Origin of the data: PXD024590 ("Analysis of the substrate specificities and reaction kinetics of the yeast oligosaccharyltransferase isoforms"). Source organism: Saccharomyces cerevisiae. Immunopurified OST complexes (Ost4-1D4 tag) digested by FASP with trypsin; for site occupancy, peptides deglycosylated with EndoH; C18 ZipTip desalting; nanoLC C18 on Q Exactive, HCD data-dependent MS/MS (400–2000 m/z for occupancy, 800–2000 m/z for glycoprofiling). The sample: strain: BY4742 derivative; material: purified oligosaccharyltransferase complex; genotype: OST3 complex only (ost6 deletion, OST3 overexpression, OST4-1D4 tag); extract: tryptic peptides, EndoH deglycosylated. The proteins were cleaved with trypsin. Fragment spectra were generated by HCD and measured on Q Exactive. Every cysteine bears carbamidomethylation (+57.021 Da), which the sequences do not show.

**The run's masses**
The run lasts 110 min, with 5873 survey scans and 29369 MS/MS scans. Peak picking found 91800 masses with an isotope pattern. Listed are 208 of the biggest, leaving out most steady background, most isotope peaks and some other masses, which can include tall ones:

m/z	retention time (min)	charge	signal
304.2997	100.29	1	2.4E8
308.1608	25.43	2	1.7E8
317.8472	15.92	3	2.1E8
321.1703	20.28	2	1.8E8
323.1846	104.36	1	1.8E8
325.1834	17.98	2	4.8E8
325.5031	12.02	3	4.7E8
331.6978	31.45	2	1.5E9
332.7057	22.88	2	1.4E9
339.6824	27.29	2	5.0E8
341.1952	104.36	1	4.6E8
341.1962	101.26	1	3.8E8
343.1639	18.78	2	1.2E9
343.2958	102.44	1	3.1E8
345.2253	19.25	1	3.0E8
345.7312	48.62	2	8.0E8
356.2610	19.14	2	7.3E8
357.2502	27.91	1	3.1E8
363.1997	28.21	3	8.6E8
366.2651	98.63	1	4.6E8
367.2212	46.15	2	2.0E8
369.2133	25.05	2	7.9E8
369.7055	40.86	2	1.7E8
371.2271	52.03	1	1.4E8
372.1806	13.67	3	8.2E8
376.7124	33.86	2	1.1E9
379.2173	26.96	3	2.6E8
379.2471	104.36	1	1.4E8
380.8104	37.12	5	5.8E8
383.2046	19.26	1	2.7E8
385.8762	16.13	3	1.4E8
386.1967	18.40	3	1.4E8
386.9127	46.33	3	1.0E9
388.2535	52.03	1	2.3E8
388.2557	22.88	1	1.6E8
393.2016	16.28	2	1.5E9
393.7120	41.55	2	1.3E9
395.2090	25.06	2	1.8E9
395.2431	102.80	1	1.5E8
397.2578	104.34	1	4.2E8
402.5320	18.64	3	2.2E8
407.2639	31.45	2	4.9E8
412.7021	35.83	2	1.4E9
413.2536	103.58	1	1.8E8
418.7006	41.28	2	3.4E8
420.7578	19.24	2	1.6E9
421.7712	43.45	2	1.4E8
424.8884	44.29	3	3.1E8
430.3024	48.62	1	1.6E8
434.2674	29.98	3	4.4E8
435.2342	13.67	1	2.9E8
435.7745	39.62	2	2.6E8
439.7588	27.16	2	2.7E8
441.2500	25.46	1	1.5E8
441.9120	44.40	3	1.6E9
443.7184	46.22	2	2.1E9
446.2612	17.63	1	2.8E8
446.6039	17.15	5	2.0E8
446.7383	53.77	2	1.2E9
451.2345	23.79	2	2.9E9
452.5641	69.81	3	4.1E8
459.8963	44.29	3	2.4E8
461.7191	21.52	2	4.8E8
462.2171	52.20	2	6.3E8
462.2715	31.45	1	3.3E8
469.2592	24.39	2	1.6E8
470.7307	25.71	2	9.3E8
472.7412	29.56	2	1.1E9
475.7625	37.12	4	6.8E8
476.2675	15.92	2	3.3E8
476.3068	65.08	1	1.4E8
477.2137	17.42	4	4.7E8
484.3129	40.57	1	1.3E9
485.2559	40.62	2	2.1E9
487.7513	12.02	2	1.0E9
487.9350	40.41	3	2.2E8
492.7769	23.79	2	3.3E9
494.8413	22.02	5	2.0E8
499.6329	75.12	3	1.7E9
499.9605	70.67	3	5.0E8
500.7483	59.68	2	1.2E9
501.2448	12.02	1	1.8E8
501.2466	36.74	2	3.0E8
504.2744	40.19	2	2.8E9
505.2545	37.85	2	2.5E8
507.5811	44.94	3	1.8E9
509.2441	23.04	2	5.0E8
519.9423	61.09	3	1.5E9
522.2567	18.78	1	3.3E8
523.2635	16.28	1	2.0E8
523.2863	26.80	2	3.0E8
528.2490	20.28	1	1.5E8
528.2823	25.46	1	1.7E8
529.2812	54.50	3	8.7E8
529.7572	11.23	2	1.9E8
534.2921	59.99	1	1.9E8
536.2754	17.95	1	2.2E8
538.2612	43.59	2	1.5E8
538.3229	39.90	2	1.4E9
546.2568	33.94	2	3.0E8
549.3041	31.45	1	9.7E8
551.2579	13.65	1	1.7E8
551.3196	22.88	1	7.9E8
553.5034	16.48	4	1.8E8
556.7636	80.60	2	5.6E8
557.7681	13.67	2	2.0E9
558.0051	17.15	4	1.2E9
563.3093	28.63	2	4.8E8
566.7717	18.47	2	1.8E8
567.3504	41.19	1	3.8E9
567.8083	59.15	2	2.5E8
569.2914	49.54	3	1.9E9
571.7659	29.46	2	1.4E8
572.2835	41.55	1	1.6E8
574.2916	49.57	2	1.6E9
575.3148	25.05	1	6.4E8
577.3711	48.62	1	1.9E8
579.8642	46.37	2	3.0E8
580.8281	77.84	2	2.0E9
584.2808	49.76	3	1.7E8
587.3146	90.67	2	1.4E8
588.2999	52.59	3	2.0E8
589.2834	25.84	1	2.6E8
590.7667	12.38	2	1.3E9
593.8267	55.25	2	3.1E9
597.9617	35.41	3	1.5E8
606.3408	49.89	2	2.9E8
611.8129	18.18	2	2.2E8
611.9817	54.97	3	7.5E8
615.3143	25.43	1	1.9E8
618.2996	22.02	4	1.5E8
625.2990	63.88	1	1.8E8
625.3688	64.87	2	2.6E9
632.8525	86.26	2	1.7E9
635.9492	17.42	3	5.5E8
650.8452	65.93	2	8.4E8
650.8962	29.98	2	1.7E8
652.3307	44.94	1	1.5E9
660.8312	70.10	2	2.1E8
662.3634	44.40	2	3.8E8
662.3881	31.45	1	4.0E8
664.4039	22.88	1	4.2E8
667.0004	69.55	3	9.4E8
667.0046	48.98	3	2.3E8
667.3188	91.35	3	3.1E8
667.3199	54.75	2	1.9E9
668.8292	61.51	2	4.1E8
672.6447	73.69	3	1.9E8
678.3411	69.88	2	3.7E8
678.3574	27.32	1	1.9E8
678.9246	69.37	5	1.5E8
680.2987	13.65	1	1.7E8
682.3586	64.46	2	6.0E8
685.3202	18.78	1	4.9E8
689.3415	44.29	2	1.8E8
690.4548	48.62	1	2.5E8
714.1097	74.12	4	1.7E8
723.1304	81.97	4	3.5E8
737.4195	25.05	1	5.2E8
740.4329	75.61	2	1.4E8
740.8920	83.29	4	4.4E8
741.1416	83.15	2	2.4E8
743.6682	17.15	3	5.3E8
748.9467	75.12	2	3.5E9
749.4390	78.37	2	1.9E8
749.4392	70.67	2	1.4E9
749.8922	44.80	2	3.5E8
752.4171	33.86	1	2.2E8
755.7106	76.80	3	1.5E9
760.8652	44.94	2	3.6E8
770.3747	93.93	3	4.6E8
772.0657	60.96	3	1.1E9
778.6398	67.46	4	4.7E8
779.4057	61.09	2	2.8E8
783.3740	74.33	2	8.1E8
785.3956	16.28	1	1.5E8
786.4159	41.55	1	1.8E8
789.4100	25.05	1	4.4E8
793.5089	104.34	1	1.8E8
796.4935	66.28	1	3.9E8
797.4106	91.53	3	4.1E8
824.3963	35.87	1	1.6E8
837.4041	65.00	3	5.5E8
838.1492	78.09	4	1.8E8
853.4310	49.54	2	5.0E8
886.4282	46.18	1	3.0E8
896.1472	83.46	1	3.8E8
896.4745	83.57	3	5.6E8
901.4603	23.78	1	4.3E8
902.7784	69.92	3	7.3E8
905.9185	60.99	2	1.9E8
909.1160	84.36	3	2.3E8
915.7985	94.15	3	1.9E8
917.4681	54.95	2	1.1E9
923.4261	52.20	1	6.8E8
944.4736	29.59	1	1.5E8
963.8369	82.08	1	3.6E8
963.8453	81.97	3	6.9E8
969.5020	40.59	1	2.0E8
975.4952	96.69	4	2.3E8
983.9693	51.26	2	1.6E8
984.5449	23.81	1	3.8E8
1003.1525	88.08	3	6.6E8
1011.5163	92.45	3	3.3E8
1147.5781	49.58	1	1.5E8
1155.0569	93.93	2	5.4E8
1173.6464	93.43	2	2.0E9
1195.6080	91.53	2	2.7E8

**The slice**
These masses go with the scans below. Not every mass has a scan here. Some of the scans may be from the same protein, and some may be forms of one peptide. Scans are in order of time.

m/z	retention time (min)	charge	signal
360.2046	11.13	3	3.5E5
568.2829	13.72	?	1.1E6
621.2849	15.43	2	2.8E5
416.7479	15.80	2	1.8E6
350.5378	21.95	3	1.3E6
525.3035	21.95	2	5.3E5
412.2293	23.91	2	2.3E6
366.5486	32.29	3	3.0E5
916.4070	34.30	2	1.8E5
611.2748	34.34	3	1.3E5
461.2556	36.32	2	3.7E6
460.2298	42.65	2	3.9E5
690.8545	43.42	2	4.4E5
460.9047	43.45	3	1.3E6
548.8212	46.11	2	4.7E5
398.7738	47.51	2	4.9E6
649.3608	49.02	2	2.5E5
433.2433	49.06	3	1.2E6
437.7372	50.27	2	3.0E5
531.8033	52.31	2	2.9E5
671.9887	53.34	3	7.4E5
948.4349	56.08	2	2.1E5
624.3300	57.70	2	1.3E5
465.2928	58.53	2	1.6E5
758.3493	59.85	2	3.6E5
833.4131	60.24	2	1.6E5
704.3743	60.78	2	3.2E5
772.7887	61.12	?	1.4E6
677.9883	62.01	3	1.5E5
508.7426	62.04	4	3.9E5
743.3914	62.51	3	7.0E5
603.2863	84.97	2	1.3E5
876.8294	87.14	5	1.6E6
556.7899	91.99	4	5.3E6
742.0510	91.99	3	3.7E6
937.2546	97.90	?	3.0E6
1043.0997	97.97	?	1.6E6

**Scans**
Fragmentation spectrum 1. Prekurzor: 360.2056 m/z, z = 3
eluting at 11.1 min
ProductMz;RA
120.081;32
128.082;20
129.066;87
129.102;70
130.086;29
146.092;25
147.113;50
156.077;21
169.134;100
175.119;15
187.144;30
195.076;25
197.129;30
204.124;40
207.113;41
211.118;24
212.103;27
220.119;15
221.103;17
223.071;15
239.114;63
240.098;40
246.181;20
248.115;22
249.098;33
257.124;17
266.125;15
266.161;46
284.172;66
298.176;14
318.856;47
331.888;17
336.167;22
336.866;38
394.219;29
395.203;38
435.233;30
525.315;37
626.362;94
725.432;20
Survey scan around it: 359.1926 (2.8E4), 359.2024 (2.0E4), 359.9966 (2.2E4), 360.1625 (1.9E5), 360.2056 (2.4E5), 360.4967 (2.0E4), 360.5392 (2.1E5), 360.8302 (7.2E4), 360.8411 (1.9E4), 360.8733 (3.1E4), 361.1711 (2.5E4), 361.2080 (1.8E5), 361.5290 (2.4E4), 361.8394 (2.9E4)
Interpreted peaks: 129.102 (y1-H2O); 130.086 (y1-NH3); 147.113 (y1); 239.114 (b2-H2O); 240.098 (b2-NH3); 257.124 (b2); 266.161 (y2-H2O); 284.172 (y2); 298.176 (internal PVT); 336.167 (b3-H2O); 394.219 (y3-H2O); 395.203 (y3-NH3); 435.233 (b4-H2O); 525.315 (y4); 626.362 (y5); 725.432 (y6)
Candidates:
- QQPVTLQHK - 99%

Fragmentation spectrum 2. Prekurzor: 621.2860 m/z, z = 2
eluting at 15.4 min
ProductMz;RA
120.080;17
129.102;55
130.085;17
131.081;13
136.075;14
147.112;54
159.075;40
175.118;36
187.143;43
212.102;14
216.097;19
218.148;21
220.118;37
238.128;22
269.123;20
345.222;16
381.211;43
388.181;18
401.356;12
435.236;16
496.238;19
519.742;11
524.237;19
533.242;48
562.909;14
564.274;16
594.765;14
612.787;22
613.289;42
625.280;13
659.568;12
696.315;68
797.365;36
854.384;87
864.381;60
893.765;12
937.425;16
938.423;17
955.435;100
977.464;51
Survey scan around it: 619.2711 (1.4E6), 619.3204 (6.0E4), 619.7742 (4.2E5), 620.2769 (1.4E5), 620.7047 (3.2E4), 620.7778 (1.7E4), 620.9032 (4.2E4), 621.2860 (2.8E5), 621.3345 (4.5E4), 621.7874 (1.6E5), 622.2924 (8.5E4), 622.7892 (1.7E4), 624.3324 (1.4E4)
Interpreted peaks: 129.102 (y1-H2O); 130.085 (y1-NH3); 131.081 (a2); 136.075 (imm. Y); 147.112 (y1); 159.075 (b2); 216.097 (internal SQ); 218.148 (y2); 269.123 (b3-H2O); 381.211 (y3); 388.181 (b4); 496.238 (y4); 533.242 (y10-H2O^2); 625.280 (y5); 696.315 (y6); 797.365 (y7); 854.384 (y8); 937.425 (y9-H2O); 938.423 (y9-H2O+i); 955.435 (y9)
Candidates:
- ASQTGTAEDYAK - 99%

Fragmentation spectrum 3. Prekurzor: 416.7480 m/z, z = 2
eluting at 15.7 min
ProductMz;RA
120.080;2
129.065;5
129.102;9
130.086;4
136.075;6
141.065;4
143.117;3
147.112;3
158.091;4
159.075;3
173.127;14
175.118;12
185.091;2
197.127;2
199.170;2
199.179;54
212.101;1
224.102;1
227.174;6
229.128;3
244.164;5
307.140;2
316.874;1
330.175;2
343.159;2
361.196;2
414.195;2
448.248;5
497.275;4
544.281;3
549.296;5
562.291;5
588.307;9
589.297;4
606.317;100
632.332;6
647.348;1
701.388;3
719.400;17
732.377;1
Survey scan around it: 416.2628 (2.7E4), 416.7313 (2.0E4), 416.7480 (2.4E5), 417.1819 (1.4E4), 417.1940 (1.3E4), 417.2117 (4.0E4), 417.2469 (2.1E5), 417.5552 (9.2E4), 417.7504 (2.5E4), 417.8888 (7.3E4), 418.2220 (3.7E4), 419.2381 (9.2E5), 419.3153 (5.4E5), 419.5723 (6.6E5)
Interpreted peaks: 141.065 (internal GT-H2O); 158.091 (y1-NH3); 159.075 (internal GT); 175.118 (y1); 199.179 (a2); 227.174 (b2); 229.128 (y2-NH3); 330.175 (y3-NH3); 448.248 (y4); 549.296 (y5); 588.307 (y6-H2O); 606.317 (y6); 701.388 (y7-H2O); 719.400 (y7)
Candidates:
- IIGTTTAR - 99%

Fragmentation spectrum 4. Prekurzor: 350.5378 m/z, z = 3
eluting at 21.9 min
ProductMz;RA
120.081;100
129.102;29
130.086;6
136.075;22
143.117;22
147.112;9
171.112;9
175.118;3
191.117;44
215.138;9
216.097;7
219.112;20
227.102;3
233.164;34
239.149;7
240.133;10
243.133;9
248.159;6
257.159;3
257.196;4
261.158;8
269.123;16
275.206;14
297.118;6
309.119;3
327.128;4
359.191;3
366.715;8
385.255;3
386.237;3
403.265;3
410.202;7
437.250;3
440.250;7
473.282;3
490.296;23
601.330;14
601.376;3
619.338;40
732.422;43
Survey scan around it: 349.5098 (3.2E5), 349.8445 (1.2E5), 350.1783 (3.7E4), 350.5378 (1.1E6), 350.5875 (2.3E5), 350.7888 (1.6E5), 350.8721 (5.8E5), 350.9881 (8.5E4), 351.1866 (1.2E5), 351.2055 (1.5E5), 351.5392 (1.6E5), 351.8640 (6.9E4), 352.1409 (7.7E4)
Interpreted peaks: 120.081 (imm. F); 129.102 (y1-H2O); 130.086 (y1-NH3); 143.117 (a2); 147.112 (y1); 171.112 (b2); 191.117 (internal AF-CO); 215.138 (internal LE-CO); 216.097 (internal SQ); 219.112 (internal AF); 233.164 (internal FL-CO); 243.133 (internal LE); 257.159 (internal QK); 257.196 (y2-H2O); 261.158 (internal FL); 275.206 (y2); 366.715 (y6^2); 385.255 (y3-H2O); 386.237 (y3-NH3); 403.265 (y3); 440.250 (y7^2); 490.296 (y4); 601.330 (y5-H2O); 619.338 (y5); 732.422 (y6)
Candidates:
- VAFLESQKK - 99%

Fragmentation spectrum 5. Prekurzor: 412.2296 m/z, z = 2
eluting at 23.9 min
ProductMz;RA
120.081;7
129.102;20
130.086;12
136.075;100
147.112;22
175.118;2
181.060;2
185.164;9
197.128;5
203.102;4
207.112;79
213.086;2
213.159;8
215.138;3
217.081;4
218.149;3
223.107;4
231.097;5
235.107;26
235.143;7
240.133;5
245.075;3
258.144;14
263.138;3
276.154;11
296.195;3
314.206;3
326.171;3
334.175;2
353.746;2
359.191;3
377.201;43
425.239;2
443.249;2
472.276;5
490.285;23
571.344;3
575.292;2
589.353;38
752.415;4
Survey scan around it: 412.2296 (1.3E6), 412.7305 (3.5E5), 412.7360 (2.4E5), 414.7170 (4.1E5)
Interpreted peaks: 129.102 (y1-H2O); 130.086 (y1-NH3); 136.075 (imm. Y); 147.112 (y1); 185.164 (internal VI-CO); 197.128 (internal IT-H2O); 203.102 (internal TE-CO); 207.112 (a2); 213.086 (internal TE-H2O); 213.159 (internal VI); 215.138 (internal IT); 231.097 (internal TE); 235.107 (b2); 235.143 (internal YV-CO); 258.144 (y2-H2O); 263.138 (internal YV); 276.154 (y2); 296.195 (internal VIT-H2O); 314.206 (internal VIT); 334.175 (b3); 359.191 (y3-H2O); 377.201 (y3); 443.249 (internal VITE); 472.276 (y4-H2O); 490.285 (y4); 571.344 (y5-H2O); 589.353 (y5); 752.415 (y6)
Candidates:
- AYVITEK - 90%

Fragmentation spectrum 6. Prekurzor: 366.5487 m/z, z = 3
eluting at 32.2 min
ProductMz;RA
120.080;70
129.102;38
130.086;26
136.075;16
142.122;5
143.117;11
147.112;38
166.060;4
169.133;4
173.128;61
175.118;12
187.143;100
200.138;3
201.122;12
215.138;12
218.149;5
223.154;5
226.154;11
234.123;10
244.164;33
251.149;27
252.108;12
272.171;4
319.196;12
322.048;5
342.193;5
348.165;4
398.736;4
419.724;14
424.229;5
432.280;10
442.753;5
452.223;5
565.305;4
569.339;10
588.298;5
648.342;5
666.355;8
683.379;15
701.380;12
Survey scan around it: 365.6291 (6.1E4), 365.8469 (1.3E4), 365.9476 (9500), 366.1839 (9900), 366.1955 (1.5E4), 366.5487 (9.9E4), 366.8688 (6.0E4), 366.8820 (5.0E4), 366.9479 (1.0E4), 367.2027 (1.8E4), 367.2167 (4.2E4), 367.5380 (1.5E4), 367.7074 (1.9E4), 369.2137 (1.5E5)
Interpreted peaks: 129.102 (y1-H2O); 130.086 (y1-NH3); 147.112 (y1); 187.143 (a2); 200.138 (y2-H2O); 201.122 (y2-NH3); 215.138 (b2); 218.149 (y2); 223.154 (internal HL-CO); 251.149 (internal HL); 252.108 (internal NH); 319.196 (y3); 342.193 (y6^2); 398.736 (y7^2); 432.280 (y4); 452.223 (internal SLNH); 569.339 (y5); 648.342 (b6-H2O); 666.355 (b6); 683.379 (y6)
Candidates:
- TLSLNHLTAK - 99%

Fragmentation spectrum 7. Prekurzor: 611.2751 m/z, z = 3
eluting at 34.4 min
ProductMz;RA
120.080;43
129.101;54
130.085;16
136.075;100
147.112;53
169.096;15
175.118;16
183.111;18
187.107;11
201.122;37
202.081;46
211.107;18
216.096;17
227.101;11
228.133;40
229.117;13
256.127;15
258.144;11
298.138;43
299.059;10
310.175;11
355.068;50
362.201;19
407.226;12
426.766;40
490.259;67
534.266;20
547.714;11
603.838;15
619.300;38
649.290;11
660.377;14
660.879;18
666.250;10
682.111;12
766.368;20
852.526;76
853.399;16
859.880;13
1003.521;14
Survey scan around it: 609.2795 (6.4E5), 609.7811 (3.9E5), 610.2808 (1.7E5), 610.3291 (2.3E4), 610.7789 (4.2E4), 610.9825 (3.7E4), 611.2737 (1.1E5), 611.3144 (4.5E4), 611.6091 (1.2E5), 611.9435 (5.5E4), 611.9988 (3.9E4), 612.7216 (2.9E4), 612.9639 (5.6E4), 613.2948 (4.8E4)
Interpreted peaks: 120.080 (imm. F); 129.101 (y1-H2O); 130.085 (y1-NH3); 136.075 (imm. Y); 147.112 (y1); 202.081 (internal NS); 211.107 (b2-NH3); 216.096 (internal SQ); 228.133 (b2); 258.144 (y2-NH3); 298.138 (b3-NH3); 362.201 (y3); 490.259 (y5); 619.300 (y6); 766.368 (y7); 853.399 (y8)
Candidates:
- LNSAYDNNSSFEGASQK - 99%

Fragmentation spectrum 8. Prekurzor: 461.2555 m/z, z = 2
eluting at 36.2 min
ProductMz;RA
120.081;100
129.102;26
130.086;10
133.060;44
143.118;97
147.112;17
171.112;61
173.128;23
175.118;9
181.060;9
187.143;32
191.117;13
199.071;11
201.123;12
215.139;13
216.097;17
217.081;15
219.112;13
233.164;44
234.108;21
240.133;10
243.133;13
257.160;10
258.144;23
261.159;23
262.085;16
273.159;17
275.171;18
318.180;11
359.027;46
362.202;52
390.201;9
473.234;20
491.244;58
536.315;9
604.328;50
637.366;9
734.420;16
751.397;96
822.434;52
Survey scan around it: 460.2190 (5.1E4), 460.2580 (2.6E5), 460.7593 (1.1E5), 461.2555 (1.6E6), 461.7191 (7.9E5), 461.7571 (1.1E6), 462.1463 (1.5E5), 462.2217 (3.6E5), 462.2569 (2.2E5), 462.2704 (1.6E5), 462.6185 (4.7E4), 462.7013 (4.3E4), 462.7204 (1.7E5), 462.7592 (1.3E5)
Relative to scan 4, the neutral mass is about 128.10 Da lighter. Shared peaks include scan 4's b2 and y1. Shifted by that mass: that scan's y3 to 275.171 (y2 here), y4 to 362.202 (y3 here), y5 to 491.244 (y4 here), y6 to 604.328 (y5 here).
Interpreted peaks: 120.081 (imm. F); 129.102 (y1-H2O); 130.086 (y1-NH3); 143.118 (a2); 147.112 (y1); 171.112 (b2); 191.117 (internal AF-CO); 199.071 (internal ES-H2O); 215.139 (internal LE-CO); 216.097 (internal SQ); 217.081 (internal ES); 219.112 (internal AF); 233.164 (internal FL-CO); 243.133 (internal LE); 257.160 (y2-H2O); 258.144 (y2-NH3); 261.159 (internal FL); 275.171 (y2); 318.180 (b3); 362.202 (y3); 390.201 (internal FLE); 473.234 (y4-H2O); 491.244 (y4); 604.328 (y5); 751.397 (y6); 822.434 (y7)
Candidates:
- VAFLESQK - 99%

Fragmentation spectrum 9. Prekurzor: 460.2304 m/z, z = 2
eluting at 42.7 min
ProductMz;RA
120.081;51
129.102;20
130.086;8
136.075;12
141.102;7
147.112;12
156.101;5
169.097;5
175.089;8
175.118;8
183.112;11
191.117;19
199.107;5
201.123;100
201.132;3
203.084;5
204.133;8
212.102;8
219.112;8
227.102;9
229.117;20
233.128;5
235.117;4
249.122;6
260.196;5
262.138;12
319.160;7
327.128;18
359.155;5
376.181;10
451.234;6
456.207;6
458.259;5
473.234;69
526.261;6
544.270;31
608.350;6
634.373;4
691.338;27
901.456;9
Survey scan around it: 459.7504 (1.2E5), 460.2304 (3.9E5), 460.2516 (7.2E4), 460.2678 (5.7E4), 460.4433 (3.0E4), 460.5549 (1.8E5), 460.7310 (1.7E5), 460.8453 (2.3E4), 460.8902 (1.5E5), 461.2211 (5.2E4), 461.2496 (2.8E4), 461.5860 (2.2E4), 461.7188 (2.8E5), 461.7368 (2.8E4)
Interpreted peaks: 120.081 (imm. F); 129.102 (y1-H2O); 130.086 (y1-NH3); 141.102 (internal AP-CO); 147.112 (y1); 169.097 (internal AP); 191.117 (internal FA-CO); 201.123 (a2); 212.102 (internal PN); 219.112 (internal FA); 229.117 (b2); 262.138 (y2); 327.128 (internal PND); 359.155 (y3-NH3); 376.181 (b3); 456.207 (y4-NH3); 473.234 (y4); 526.261 (b5-H2O); 544.270 (b5); 691.338 (y6)
Candidates:
- DLFAPNDK - 99%

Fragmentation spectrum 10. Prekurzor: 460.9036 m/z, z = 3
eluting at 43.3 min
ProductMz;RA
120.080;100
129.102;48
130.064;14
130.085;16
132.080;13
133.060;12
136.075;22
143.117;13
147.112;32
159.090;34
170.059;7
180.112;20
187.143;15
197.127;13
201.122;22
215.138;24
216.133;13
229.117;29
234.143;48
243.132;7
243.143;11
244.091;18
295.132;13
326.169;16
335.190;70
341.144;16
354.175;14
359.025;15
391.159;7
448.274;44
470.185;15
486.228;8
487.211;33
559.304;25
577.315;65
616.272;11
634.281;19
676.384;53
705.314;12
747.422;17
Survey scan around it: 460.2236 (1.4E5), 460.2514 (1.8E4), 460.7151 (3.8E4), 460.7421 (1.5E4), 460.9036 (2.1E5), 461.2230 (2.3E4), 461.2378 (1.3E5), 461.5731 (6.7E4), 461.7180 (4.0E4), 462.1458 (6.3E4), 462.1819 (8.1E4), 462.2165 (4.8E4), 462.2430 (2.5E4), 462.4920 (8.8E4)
Interpreted peaks: 120.080 (imm. F); 129.102 (y1-H2O); 130.085 (y1-NH3); 147.112 (y1); 187.143 (internal IT-CO); 197.127 (internal IT-H2O); 201.122 (internal VE-CO); 215.138 (internal IT); 216.133 (a2); 229.117 (internal VE); 234.143 (y2); 243.132 (internal EI); 244.091 (internal DQ); 335.190 (y3); 341.144 (b3-H2O); 391.159 (internal DQF); 448.274 (y4); 470.185 (b4-NH3); 487.211 (b4); 559.304 (y5-H2O); 577.315 (y5); 616.272 (b5-H2O); 634.281 (b5); 676.384 (y6); 705.314 (b6); 747.422 (y7)
Candidates:
- DKDQFAVEITSK - 99%

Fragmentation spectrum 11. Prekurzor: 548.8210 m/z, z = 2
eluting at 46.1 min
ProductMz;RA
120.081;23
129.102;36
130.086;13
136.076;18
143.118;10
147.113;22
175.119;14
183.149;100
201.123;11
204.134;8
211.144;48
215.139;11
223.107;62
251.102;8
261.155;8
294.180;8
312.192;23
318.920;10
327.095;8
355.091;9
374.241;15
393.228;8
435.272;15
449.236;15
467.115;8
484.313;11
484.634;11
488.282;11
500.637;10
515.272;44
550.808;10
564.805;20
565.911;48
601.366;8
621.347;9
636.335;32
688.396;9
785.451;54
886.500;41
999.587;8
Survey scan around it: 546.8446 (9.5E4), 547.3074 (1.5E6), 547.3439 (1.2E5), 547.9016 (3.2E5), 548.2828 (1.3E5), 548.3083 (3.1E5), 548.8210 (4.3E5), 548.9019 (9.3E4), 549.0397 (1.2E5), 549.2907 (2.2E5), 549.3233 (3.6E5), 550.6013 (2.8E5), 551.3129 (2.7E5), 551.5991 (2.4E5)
Interpreted peaks: 129.102 (y1-H2O); 130.086 (y1-NH3); 147.113 (y1); 183.149 (a2); 201.123 (internal SI); 211.144 (b2); 215.139 (internal IT); 294.180 (b3-H2O); 312.192 (b3); 374.241 (y3); 393.228 (y7^2); 488.282 (y4); 601.366 (y5); 688.396 (y6); 785.451 (y7); 886.500 (y8); 999.587 (y9)
Candidates:
- PITPSINNLK - 99%

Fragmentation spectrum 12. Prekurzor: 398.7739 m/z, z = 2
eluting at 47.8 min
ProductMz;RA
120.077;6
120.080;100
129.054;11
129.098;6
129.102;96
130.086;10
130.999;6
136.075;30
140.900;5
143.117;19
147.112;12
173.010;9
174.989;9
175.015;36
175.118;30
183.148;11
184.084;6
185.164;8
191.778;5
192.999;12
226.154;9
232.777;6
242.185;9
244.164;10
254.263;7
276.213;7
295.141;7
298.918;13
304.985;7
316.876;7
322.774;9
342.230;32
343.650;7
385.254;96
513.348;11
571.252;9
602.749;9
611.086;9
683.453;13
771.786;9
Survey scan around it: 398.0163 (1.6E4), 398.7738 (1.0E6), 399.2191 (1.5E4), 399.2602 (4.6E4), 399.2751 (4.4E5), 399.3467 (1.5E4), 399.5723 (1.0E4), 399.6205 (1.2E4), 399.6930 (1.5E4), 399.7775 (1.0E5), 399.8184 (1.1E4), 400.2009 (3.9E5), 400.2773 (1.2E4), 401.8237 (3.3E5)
Interpreted peaks: 175.118 (y1); 342.230 (y6^2); 385.254 (y3); 513.348 (y4); 683.453 (y6)
Candidates:
- ILGKIPR - 50%

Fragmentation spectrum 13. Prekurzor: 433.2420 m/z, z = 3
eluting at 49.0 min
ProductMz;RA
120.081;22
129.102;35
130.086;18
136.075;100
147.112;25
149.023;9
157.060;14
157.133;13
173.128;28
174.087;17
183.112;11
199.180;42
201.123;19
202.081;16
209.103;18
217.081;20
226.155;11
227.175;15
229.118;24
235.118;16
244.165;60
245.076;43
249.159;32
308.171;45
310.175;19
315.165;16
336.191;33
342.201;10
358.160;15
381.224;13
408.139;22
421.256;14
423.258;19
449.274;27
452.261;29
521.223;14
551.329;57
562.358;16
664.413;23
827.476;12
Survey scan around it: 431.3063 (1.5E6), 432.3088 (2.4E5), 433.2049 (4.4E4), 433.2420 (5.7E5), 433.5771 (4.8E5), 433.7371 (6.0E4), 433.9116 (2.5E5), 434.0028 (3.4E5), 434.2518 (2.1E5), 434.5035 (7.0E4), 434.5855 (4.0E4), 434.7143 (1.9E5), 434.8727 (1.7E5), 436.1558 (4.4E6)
Interpreted peaks: 129.102 (y1-H2O); 130.086 (y1-NH3); 136.075 (imm. Y); 147.112 (y1); 199.180 (a2); 201.123 (internal LD-CO); 209.103 (internal AH); 217.081 (internal DE-CO); 226.155 (y2-H2O); 227.175 (b2); 229.118 (internal LD); 235.118 (internal HP); 244.165 (y2); 245.076 (internal DE); 308.171 (internal VAH); 342.201 (b3); 358.160 (internal LDE); 381.224 (y3); 408.139 (internal DEY); 421.256 (internal LVAH); 452.261 (y4); 521.223 (internal LDEY); 551.329 (y5); 664.413 (y6); 827.476 (y7)
Candidates:
- ILDEYLVAHPK - 99%

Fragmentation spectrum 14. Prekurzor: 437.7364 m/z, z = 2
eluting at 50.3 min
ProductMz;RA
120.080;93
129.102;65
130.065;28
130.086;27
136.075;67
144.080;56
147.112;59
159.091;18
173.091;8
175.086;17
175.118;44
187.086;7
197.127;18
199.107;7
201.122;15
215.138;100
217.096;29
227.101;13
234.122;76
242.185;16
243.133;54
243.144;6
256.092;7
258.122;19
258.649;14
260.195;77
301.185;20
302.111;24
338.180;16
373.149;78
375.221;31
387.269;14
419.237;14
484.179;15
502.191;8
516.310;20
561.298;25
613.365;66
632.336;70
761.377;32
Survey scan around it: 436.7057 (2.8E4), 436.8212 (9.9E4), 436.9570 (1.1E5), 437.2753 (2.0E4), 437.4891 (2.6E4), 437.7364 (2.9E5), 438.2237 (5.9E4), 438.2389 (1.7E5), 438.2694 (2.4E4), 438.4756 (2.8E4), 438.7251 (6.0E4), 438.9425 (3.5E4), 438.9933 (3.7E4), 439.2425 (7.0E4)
Interpreted peaks: 129.102 (y1-H2O); 130.086 (y1-NH3); 147.112 (y1); 159.091 (imm. W); 215.138 (a2); 242.185 (y2-H2O); 243.133 (b2); 260.195 (y2); 373.149 (internal AWD); 375.221 (y3); 502.191 (internal EAWD); 561.298 (y4); 632.336 (y5); 761.377 (y6)
Candidates:
- LEAWDIK - 99%

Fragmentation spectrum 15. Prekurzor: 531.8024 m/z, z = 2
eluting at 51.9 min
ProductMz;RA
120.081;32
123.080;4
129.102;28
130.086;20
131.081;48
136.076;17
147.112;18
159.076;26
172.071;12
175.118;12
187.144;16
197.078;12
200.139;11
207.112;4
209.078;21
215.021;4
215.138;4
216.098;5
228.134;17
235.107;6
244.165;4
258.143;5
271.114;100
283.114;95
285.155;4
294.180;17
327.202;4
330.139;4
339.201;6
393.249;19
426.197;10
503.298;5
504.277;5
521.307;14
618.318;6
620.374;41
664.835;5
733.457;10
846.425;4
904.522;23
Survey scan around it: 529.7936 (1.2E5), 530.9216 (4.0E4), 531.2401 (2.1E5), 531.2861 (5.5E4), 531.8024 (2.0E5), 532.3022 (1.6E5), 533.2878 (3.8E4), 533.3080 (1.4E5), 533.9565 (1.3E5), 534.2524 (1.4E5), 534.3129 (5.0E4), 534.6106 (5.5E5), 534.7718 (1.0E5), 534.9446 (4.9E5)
Interpreted peaks: 120.081 (imm. F); 129.102 (y1-H2O); 130.086 (y1-NH3); 131.081 (a2); 147.112 (y1); 159.076 (b2); 172.071 (internal GN); 200.139 (internal NI-CO); 216.098 (b3); 228.134 (internal NI); 285.155 (internal GNI); 294.180 (y2); 327.202 (internal NIV); 330.139 (b4); 393.249 (y3); 426.197 (b5-NH3); 503.298 (y4-H2O); 504.277 (y4-NH3); 521.307 (y4); 620.374 (y5); 733.457 (y6); 904.522 (y8)
Candidates:
- SAGNIVQVFK - 99%

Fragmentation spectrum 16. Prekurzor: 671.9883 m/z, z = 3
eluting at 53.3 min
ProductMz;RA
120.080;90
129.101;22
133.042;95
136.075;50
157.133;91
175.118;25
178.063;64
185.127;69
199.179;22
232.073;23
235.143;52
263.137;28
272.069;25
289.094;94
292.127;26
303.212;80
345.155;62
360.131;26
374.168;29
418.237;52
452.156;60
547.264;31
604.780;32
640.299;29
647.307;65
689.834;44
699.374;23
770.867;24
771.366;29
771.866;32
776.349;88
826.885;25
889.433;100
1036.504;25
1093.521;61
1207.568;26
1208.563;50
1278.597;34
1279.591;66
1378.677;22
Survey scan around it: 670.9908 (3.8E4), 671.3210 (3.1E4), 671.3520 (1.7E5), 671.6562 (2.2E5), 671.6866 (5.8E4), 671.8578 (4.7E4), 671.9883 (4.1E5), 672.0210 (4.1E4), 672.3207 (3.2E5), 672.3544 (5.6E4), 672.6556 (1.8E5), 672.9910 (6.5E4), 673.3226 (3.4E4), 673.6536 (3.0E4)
Interpreted peaks: 120.080 (imm. F); 129.101 (y1-H2O); 133.042 (imm. C(cam)); 136.075 (imm. Y); 157.133 (a2); 185.127 (b2); 232.073 (internal AC); 235.143 (internal YV-CO); 263.137 (internal YV); 289.094 (internal CQ); 292.127 (internal QY); 303.212 (y2); 345.155 (b3); 360.131 (internal ACQ); 418.237 (y3); 452.156 (internal CQY); 547.264 (y9^2); 604.780 (y10^2); 640.299 (y11^2); 647.307 (y5); 689.834 (y12^2); 771.366 (y13^2); 771.866 (y13^2+i); 776.349 (y6); 826.885 (y14-NH3^2); 889.433 (y7); 1036.504 (y8); 1093.521 (y9); 1208.563 (y10); 1279.591 (y11); 1378.677 (y12)
Candidates:
- LACQYVAN[+0.9840]GFLENDDRK - 90%

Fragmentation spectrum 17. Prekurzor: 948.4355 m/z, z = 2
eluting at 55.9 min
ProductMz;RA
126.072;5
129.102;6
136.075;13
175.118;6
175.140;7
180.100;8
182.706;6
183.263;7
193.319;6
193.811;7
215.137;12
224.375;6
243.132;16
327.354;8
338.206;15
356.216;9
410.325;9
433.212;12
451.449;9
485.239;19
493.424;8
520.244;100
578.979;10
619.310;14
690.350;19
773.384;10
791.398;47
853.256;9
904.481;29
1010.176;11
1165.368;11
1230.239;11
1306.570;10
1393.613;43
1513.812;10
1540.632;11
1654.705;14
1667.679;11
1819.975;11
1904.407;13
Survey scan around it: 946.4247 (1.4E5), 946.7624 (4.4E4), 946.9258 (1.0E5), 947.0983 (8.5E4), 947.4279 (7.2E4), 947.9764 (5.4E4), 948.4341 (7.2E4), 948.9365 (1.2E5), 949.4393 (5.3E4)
Interpreted peaks: 175.118 (y1); 215.137 (a2); 243.132 (b2); 338.206 (b3-H2O); 356.216 (b3); 433.212 (y4); 485.239 (b4-H2O); 520.244 (y5); 619.310 (y6); 690.350 (y7); 773.384 (y8-H2O); 791.398 (y8); 904.481 (y9); 1306.570 (y13); 1393.613 (y14); 1540.632 (y15)
Candidates:
- ELLM[+15.9949]SDDGDITAVSSGNR - 99%

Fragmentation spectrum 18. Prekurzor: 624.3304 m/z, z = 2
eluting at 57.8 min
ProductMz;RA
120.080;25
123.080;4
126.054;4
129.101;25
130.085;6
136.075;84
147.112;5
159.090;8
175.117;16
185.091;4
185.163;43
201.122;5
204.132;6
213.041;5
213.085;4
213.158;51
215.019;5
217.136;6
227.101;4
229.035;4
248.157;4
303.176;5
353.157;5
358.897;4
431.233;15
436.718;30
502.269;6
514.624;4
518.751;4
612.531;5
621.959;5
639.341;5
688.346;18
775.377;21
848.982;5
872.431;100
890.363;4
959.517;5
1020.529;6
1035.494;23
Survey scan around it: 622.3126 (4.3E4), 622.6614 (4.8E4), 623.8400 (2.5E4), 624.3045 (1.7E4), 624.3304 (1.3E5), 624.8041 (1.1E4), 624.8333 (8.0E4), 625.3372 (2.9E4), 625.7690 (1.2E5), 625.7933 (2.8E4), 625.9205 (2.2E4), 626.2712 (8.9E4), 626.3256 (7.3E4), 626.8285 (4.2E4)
Interpreted peaks: 136.075 (imm. Y); 159.090 (imm. W); 175.117 (y1); 185.091 (internal PS); 185.163 (a2); 213.158 (b2); 303.176 (y3); 431.233 (y4); 436.718 (y8^2); 502.269 (y5); 688.346 (y6); 775.377 (y7); 872.431 (y8); 1035.494 (y9)
Candidates:
- LVYPSWAQGAR - 99%

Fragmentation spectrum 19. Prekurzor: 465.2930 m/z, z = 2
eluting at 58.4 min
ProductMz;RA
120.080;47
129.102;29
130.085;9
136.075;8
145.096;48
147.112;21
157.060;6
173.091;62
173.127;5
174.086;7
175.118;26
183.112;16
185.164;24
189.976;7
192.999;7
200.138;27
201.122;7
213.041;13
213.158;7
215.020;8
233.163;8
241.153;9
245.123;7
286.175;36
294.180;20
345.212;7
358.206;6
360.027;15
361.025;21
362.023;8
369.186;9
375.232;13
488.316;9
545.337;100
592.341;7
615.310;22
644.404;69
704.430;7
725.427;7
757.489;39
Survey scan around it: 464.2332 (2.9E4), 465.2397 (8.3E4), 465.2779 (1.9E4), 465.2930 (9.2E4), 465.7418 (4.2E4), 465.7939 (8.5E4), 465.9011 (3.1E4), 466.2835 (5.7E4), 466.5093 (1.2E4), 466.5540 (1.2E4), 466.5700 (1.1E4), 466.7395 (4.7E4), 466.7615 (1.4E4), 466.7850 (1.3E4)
Interpreted peaks: 145.096 (a2); 173.091 (b2); 173.127 (internal LS-CO); 175.118 (y1); 183.112 (internal LS-H2O); 185.164 (internal LV-CO); 201.122 (internal LS); 213.158 (internal LV); 245.123 (y2-NH3); 286.175 (b3); 358.206 (y3-NH3); 375.232 (y3); 488.316 (y4); 545.337 (y5); 644.404 (y6); 757.489 (y7)
Candidates:
- TALVGILSR - 99%

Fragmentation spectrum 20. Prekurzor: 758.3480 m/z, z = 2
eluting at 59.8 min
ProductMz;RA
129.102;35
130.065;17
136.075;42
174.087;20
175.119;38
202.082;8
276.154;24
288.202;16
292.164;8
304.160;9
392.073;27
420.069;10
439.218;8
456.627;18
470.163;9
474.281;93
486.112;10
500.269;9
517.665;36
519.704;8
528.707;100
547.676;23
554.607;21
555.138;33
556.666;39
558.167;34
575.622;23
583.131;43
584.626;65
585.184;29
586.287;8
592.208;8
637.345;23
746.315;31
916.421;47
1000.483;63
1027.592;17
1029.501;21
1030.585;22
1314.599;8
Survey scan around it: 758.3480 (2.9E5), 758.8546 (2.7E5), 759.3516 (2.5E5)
Interpreted peaks: 136.075 (imm. Y); 174.087 (a2); 202.082 (b2); 276.154 (y2); 439.218 (y3); 470.163 (b5-NH3); 586.287 (y4); 746.315 (y5); 916.421 (y7); 1029.501 (y8); 1314.599 (y11)
Candidates:
- NSGNNLGICFYKE - 99%

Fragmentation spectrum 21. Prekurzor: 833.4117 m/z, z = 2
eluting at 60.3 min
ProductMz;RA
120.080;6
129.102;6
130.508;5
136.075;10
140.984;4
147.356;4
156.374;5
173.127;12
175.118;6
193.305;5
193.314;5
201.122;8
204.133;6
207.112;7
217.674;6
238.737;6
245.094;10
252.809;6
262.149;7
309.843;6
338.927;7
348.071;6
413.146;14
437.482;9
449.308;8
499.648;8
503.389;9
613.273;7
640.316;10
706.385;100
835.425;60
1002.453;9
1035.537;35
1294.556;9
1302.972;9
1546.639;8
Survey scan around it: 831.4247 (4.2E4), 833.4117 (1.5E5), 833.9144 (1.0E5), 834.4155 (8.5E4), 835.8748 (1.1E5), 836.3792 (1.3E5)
Interpreted peaks: 136.075 (imm. Y); 173.127 (a2); 175.118 (y1); 201.122 (b2); 245.094 (internal PM[+15.9949]); 262.149 (y2); 640.316 (y11^2); 706.385 (y6); 835.425 (y7); 1035.537 (y9)
Candidates:
- SLEGPM[+15.9949]SIEPAYISR - 99%

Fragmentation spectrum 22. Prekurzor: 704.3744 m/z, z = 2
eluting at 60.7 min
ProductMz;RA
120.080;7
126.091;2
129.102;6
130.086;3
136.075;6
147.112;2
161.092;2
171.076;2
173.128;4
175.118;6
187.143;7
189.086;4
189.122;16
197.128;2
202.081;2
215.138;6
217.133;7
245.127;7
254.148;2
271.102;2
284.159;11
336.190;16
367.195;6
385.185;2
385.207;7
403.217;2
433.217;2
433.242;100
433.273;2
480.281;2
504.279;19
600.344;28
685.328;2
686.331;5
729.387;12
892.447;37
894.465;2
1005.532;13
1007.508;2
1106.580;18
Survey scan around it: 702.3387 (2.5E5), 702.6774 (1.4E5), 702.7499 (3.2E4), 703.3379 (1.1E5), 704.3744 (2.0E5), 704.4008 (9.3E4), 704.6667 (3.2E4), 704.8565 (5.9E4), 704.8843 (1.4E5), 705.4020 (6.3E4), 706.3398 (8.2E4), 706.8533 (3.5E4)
Interpreted peaks: 136.075 (imm. Y); 161.092 (a2); 171.076 (b2-H2O); 175.118 (y1); 189.086 (b2); 284.159 (b3-H2O); 385.207 (b4-H2O); 403.217 (b4); 600.344 (y5); 729.387 (y6); 892.447 (y7); 1005.532 (y8); 1106.580 (y9)
Candidates:
- TSITLYEPQSLR - 90%

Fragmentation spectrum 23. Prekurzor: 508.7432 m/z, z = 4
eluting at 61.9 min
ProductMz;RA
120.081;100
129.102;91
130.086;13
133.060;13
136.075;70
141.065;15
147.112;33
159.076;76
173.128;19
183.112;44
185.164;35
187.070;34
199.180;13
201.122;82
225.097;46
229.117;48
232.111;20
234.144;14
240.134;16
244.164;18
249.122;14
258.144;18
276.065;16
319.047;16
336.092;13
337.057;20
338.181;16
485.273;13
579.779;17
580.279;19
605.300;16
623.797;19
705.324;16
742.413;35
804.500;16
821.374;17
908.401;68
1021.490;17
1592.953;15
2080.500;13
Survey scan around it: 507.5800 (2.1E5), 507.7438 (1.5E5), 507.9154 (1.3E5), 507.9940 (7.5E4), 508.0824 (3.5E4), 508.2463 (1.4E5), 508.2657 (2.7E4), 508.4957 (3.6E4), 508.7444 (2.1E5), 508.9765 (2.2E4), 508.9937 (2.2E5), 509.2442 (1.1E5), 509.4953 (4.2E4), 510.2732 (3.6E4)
Interpreted peaks: 120.081 (imm. F); 129.102 (y1-H2O); 130.086 (y1-NH3); 147.112 (y1); 201.122 (a2); 229.117 (b2); 234.144 (y2); 338.181 (internal ISH); 579.779 (y10^2); 580.279 (y10^2+i); 605.300 (y5); 705.324 (b13-H2O^2); 821.374 (y7); 908.401 (y8); 1021.490 (y9)
Candidates:
- LDADCVISHLSTDSFHSK - 90%

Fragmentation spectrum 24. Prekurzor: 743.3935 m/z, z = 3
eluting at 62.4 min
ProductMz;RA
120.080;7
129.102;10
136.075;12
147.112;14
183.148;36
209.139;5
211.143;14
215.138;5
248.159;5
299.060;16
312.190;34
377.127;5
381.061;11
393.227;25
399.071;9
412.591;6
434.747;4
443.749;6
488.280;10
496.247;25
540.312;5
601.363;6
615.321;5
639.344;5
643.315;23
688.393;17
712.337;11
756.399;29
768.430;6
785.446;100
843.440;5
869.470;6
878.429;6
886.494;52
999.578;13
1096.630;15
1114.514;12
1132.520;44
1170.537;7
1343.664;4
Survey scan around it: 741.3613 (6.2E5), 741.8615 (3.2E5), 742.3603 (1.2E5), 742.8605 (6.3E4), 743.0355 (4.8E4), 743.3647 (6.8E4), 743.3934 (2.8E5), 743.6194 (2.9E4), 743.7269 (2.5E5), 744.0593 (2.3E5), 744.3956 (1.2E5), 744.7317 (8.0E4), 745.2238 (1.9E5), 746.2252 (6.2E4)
Relative to scan 11, the neutral mass is about 1131.53 Da heavier. Shared peaks include scan 11's y1, y4, y5, y6, y7, y7^2, y8 and y9.
Interpreted peaks: 120.080 (imm. F); 129.102 (y1-H2O); 147.112 (y1); 183.148 (internal PI-CO); 211.143 (internal PI); 215.138 (internal IT); 312.190 (internal PIT); 377.127 (internal SSSD); 393.227 (y7^2); 434.747 (y8-H2O^2); 443.749 (y8^2); 488.280 (y4); 496.247 (b5); 601.363 (y5); 615.321 (a6); 639.344 (internal PSINNL); 643.315 (b6); 688.393 (y6); 756.399 (b7); 785.446 (y7); 869.470 (y8-NH3); 886.494 (y8); 999.578 (y9); 1096.630 (y10); 1114.514 (b11-H2O); 1132.520 (b11)
Candidates:
- VTSHAFISSSDPITPSINNLK - 99%

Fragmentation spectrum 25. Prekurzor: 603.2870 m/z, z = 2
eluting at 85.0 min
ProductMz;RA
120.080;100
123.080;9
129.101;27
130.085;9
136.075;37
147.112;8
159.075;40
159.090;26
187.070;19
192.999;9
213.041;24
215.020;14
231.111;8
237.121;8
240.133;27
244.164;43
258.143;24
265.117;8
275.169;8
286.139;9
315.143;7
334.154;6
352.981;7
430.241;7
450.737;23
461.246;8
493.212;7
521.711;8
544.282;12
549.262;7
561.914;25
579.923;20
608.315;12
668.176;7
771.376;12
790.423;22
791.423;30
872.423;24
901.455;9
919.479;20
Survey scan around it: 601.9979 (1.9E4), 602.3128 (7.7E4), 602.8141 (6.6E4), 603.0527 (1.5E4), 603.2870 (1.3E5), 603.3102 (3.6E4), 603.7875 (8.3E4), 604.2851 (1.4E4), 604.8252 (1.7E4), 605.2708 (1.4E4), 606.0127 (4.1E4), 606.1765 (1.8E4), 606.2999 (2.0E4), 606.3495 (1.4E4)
Interpreted peaks: 120.080 (imm. F); 129.101 (y1-H2O); 130.085 (y1-NH3); 136.075 (imm. Y); 147.112 (y1); 159.075 (a2); 159.090 (imm. W); 187.070 (b2); 237.121 (internal TY-CO); 258.143 (y2-NH3); 265.117 (internal TY); 275.169 (y2); 315.143 (internal WQ); 334.154 (internal FW); 461.246 (y3); 608.315 (y4); 771.376 (y5); 872.423 (y6)
Candidates:
- DAFTYFWQK - 99%

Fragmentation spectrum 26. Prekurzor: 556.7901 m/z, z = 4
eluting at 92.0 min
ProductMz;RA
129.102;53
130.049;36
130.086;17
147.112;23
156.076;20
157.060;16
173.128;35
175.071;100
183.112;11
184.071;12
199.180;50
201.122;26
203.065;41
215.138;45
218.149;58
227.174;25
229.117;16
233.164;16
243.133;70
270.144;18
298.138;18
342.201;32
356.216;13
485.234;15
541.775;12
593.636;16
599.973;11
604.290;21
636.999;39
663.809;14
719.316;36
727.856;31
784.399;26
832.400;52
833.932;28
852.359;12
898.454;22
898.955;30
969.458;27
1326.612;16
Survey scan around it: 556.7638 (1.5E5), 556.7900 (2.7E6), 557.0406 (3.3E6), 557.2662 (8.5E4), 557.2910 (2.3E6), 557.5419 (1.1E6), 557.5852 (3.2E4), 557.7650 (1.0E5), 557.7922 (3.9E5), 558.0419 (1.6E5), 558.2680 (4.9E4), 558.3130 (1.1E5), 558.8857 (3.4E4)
Interpreted peaks: 129.102 (y1-H2O); 130.086 (y1-NH3); 147.112 (y1); 175.071 (a2); 199.180 (internal IL-CO); 201.122 (y2-NH3); 203.065 (b2); 215.138 (internal LE-CO); 218.149 (y2); 227.174 (internal IL); 229.117 (internal EV); 243.133 (internal LE); 298.138 (b3-H2O); 342.201 (internal LEV); 356.216 (internal ILE); 485.234 (y8^2); 541.775 (y9^2); 604.290 (y5); 636.999 (y16^3); 663.809 (y11^2); 719.316 (y6); 727.856 (y12^2); 784.399 (y13^2); 832.400 (y7); 833.932 (y14^2); 898.454 (y15^2); 898.955 (y15^2+i); 969.458 (y8); 1326.612 (y11)
Candidates:
- DSILEVLKDELHLDEQEAK - 99%

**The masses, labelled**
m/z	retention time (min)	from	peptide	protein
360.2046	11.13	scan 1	QQPVTLQHK	NUP170
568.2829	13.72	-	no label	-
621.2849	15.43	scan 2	ASQTGTAEDYAK	NCP1
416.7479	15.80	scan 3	IIGTTTAR	NUP170
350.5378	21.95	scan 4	VAFLESQKK	NCP1
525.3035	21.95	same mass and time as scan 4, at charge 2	VAFLESQKK	NCP1
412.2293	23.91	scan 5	AYVITEK	NUP170
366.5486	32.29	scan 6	TLSLNHLTAK	EOS1
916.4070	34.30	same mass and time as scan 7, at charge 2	LNSAYDNNSSFEGASQK	EOS1
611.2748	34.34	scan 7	LNSAYDNNSSFEGASQK	EOS1
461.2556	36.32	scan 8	VAFLESQK	NCP1
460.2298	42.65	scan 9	DLFAPNDK	NUP170
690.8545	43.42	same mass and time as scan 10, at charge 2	DKDQFAVEITSK	NCP1
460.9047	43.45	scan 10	DKDQFAVEITSK	NCP1
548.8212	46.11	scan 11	PITPSINNLK	NUP170
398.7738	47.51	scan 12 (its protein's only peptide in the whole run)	ILGKIPR (only a guess)	FAR1, if the peptide is right (rests on one peptide)
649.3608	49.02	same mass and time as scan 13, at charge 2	ILDEYLVAHPK	YKT6
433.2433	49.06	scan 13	ILDEYLVAHPK	YKT6
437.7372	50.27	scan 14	LEAWDIK	YNL320W
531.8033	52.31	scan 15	SAGNIVQVFK	RPB2
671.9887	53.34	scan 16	LACQYVAN[+0.9840]GFLENDDRK	NUP170
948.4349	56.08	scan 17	ELLM[+15.9949]SDDGDITAVSSGNR	NCP1
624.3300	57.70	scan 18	LVYPSWAQGAR	YNL320W
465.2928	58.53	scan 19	TALVGILSR	NCP1
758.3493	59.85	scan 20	NSGNNLGICFYKE	NUP170
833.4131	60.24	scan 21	SLEGPM[+15.9949]SIEPAYISR	NUP170
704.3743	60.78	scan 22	TSITLYEPQSLR	EOS1
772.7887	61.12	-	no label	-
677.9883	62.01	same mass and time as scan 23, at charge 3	LDADCVISHLSTDSFHSK	YNL320W
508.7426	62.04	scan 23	LDADCVISHLSTDSFHSK	YNL320W
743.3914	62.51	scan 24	VTSHAFISSSDPITPSINNLK	NUP170
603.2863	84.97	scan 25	DAFTYFWQK	EOS1
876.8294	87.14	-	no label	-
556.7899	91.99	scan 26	DSILEVLKDELHLDEQEAK	NCP1
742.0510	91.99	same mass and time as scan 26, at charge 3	DSILEVLKDELHLDEQEAK	NCP1
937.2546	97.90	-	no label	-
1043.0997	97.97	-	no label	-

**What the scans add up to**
- Scans 1, 3, 5, 9, 11, 16, 20, 21 and 24: 9 peptides of Nucleoporin NUP170 (NUP170, P38181). These scans cover residues 379-408, 567-575, 798-818, 951-958, 1079-1095 and 1490-1502 of its 1502 residues.
- Scans 2, 4, 8, 10, 17, 19 and 26: 7 peptides of NADPH--cytochrome P450 reductase (NCP1, P16603). These scans cover residues 31-48, 66-77, 201-219, 393-404, 556-564 and 656-664 of its 691 residues.
- Scans 6, 7, 22 and 25: 4 peptides of N-glycosylation protein EOS1 (EOS1, P53938). These scans cover residues 33-42 and 76-113 of its 366 residues.
- Scans 14, 18 and 23: 3 peptides of Uncharacterized membrane protein YNL320W (YNL320W, P42840). These scans cover residues 31-41, 67-73 and 131-148 of its 284 residues.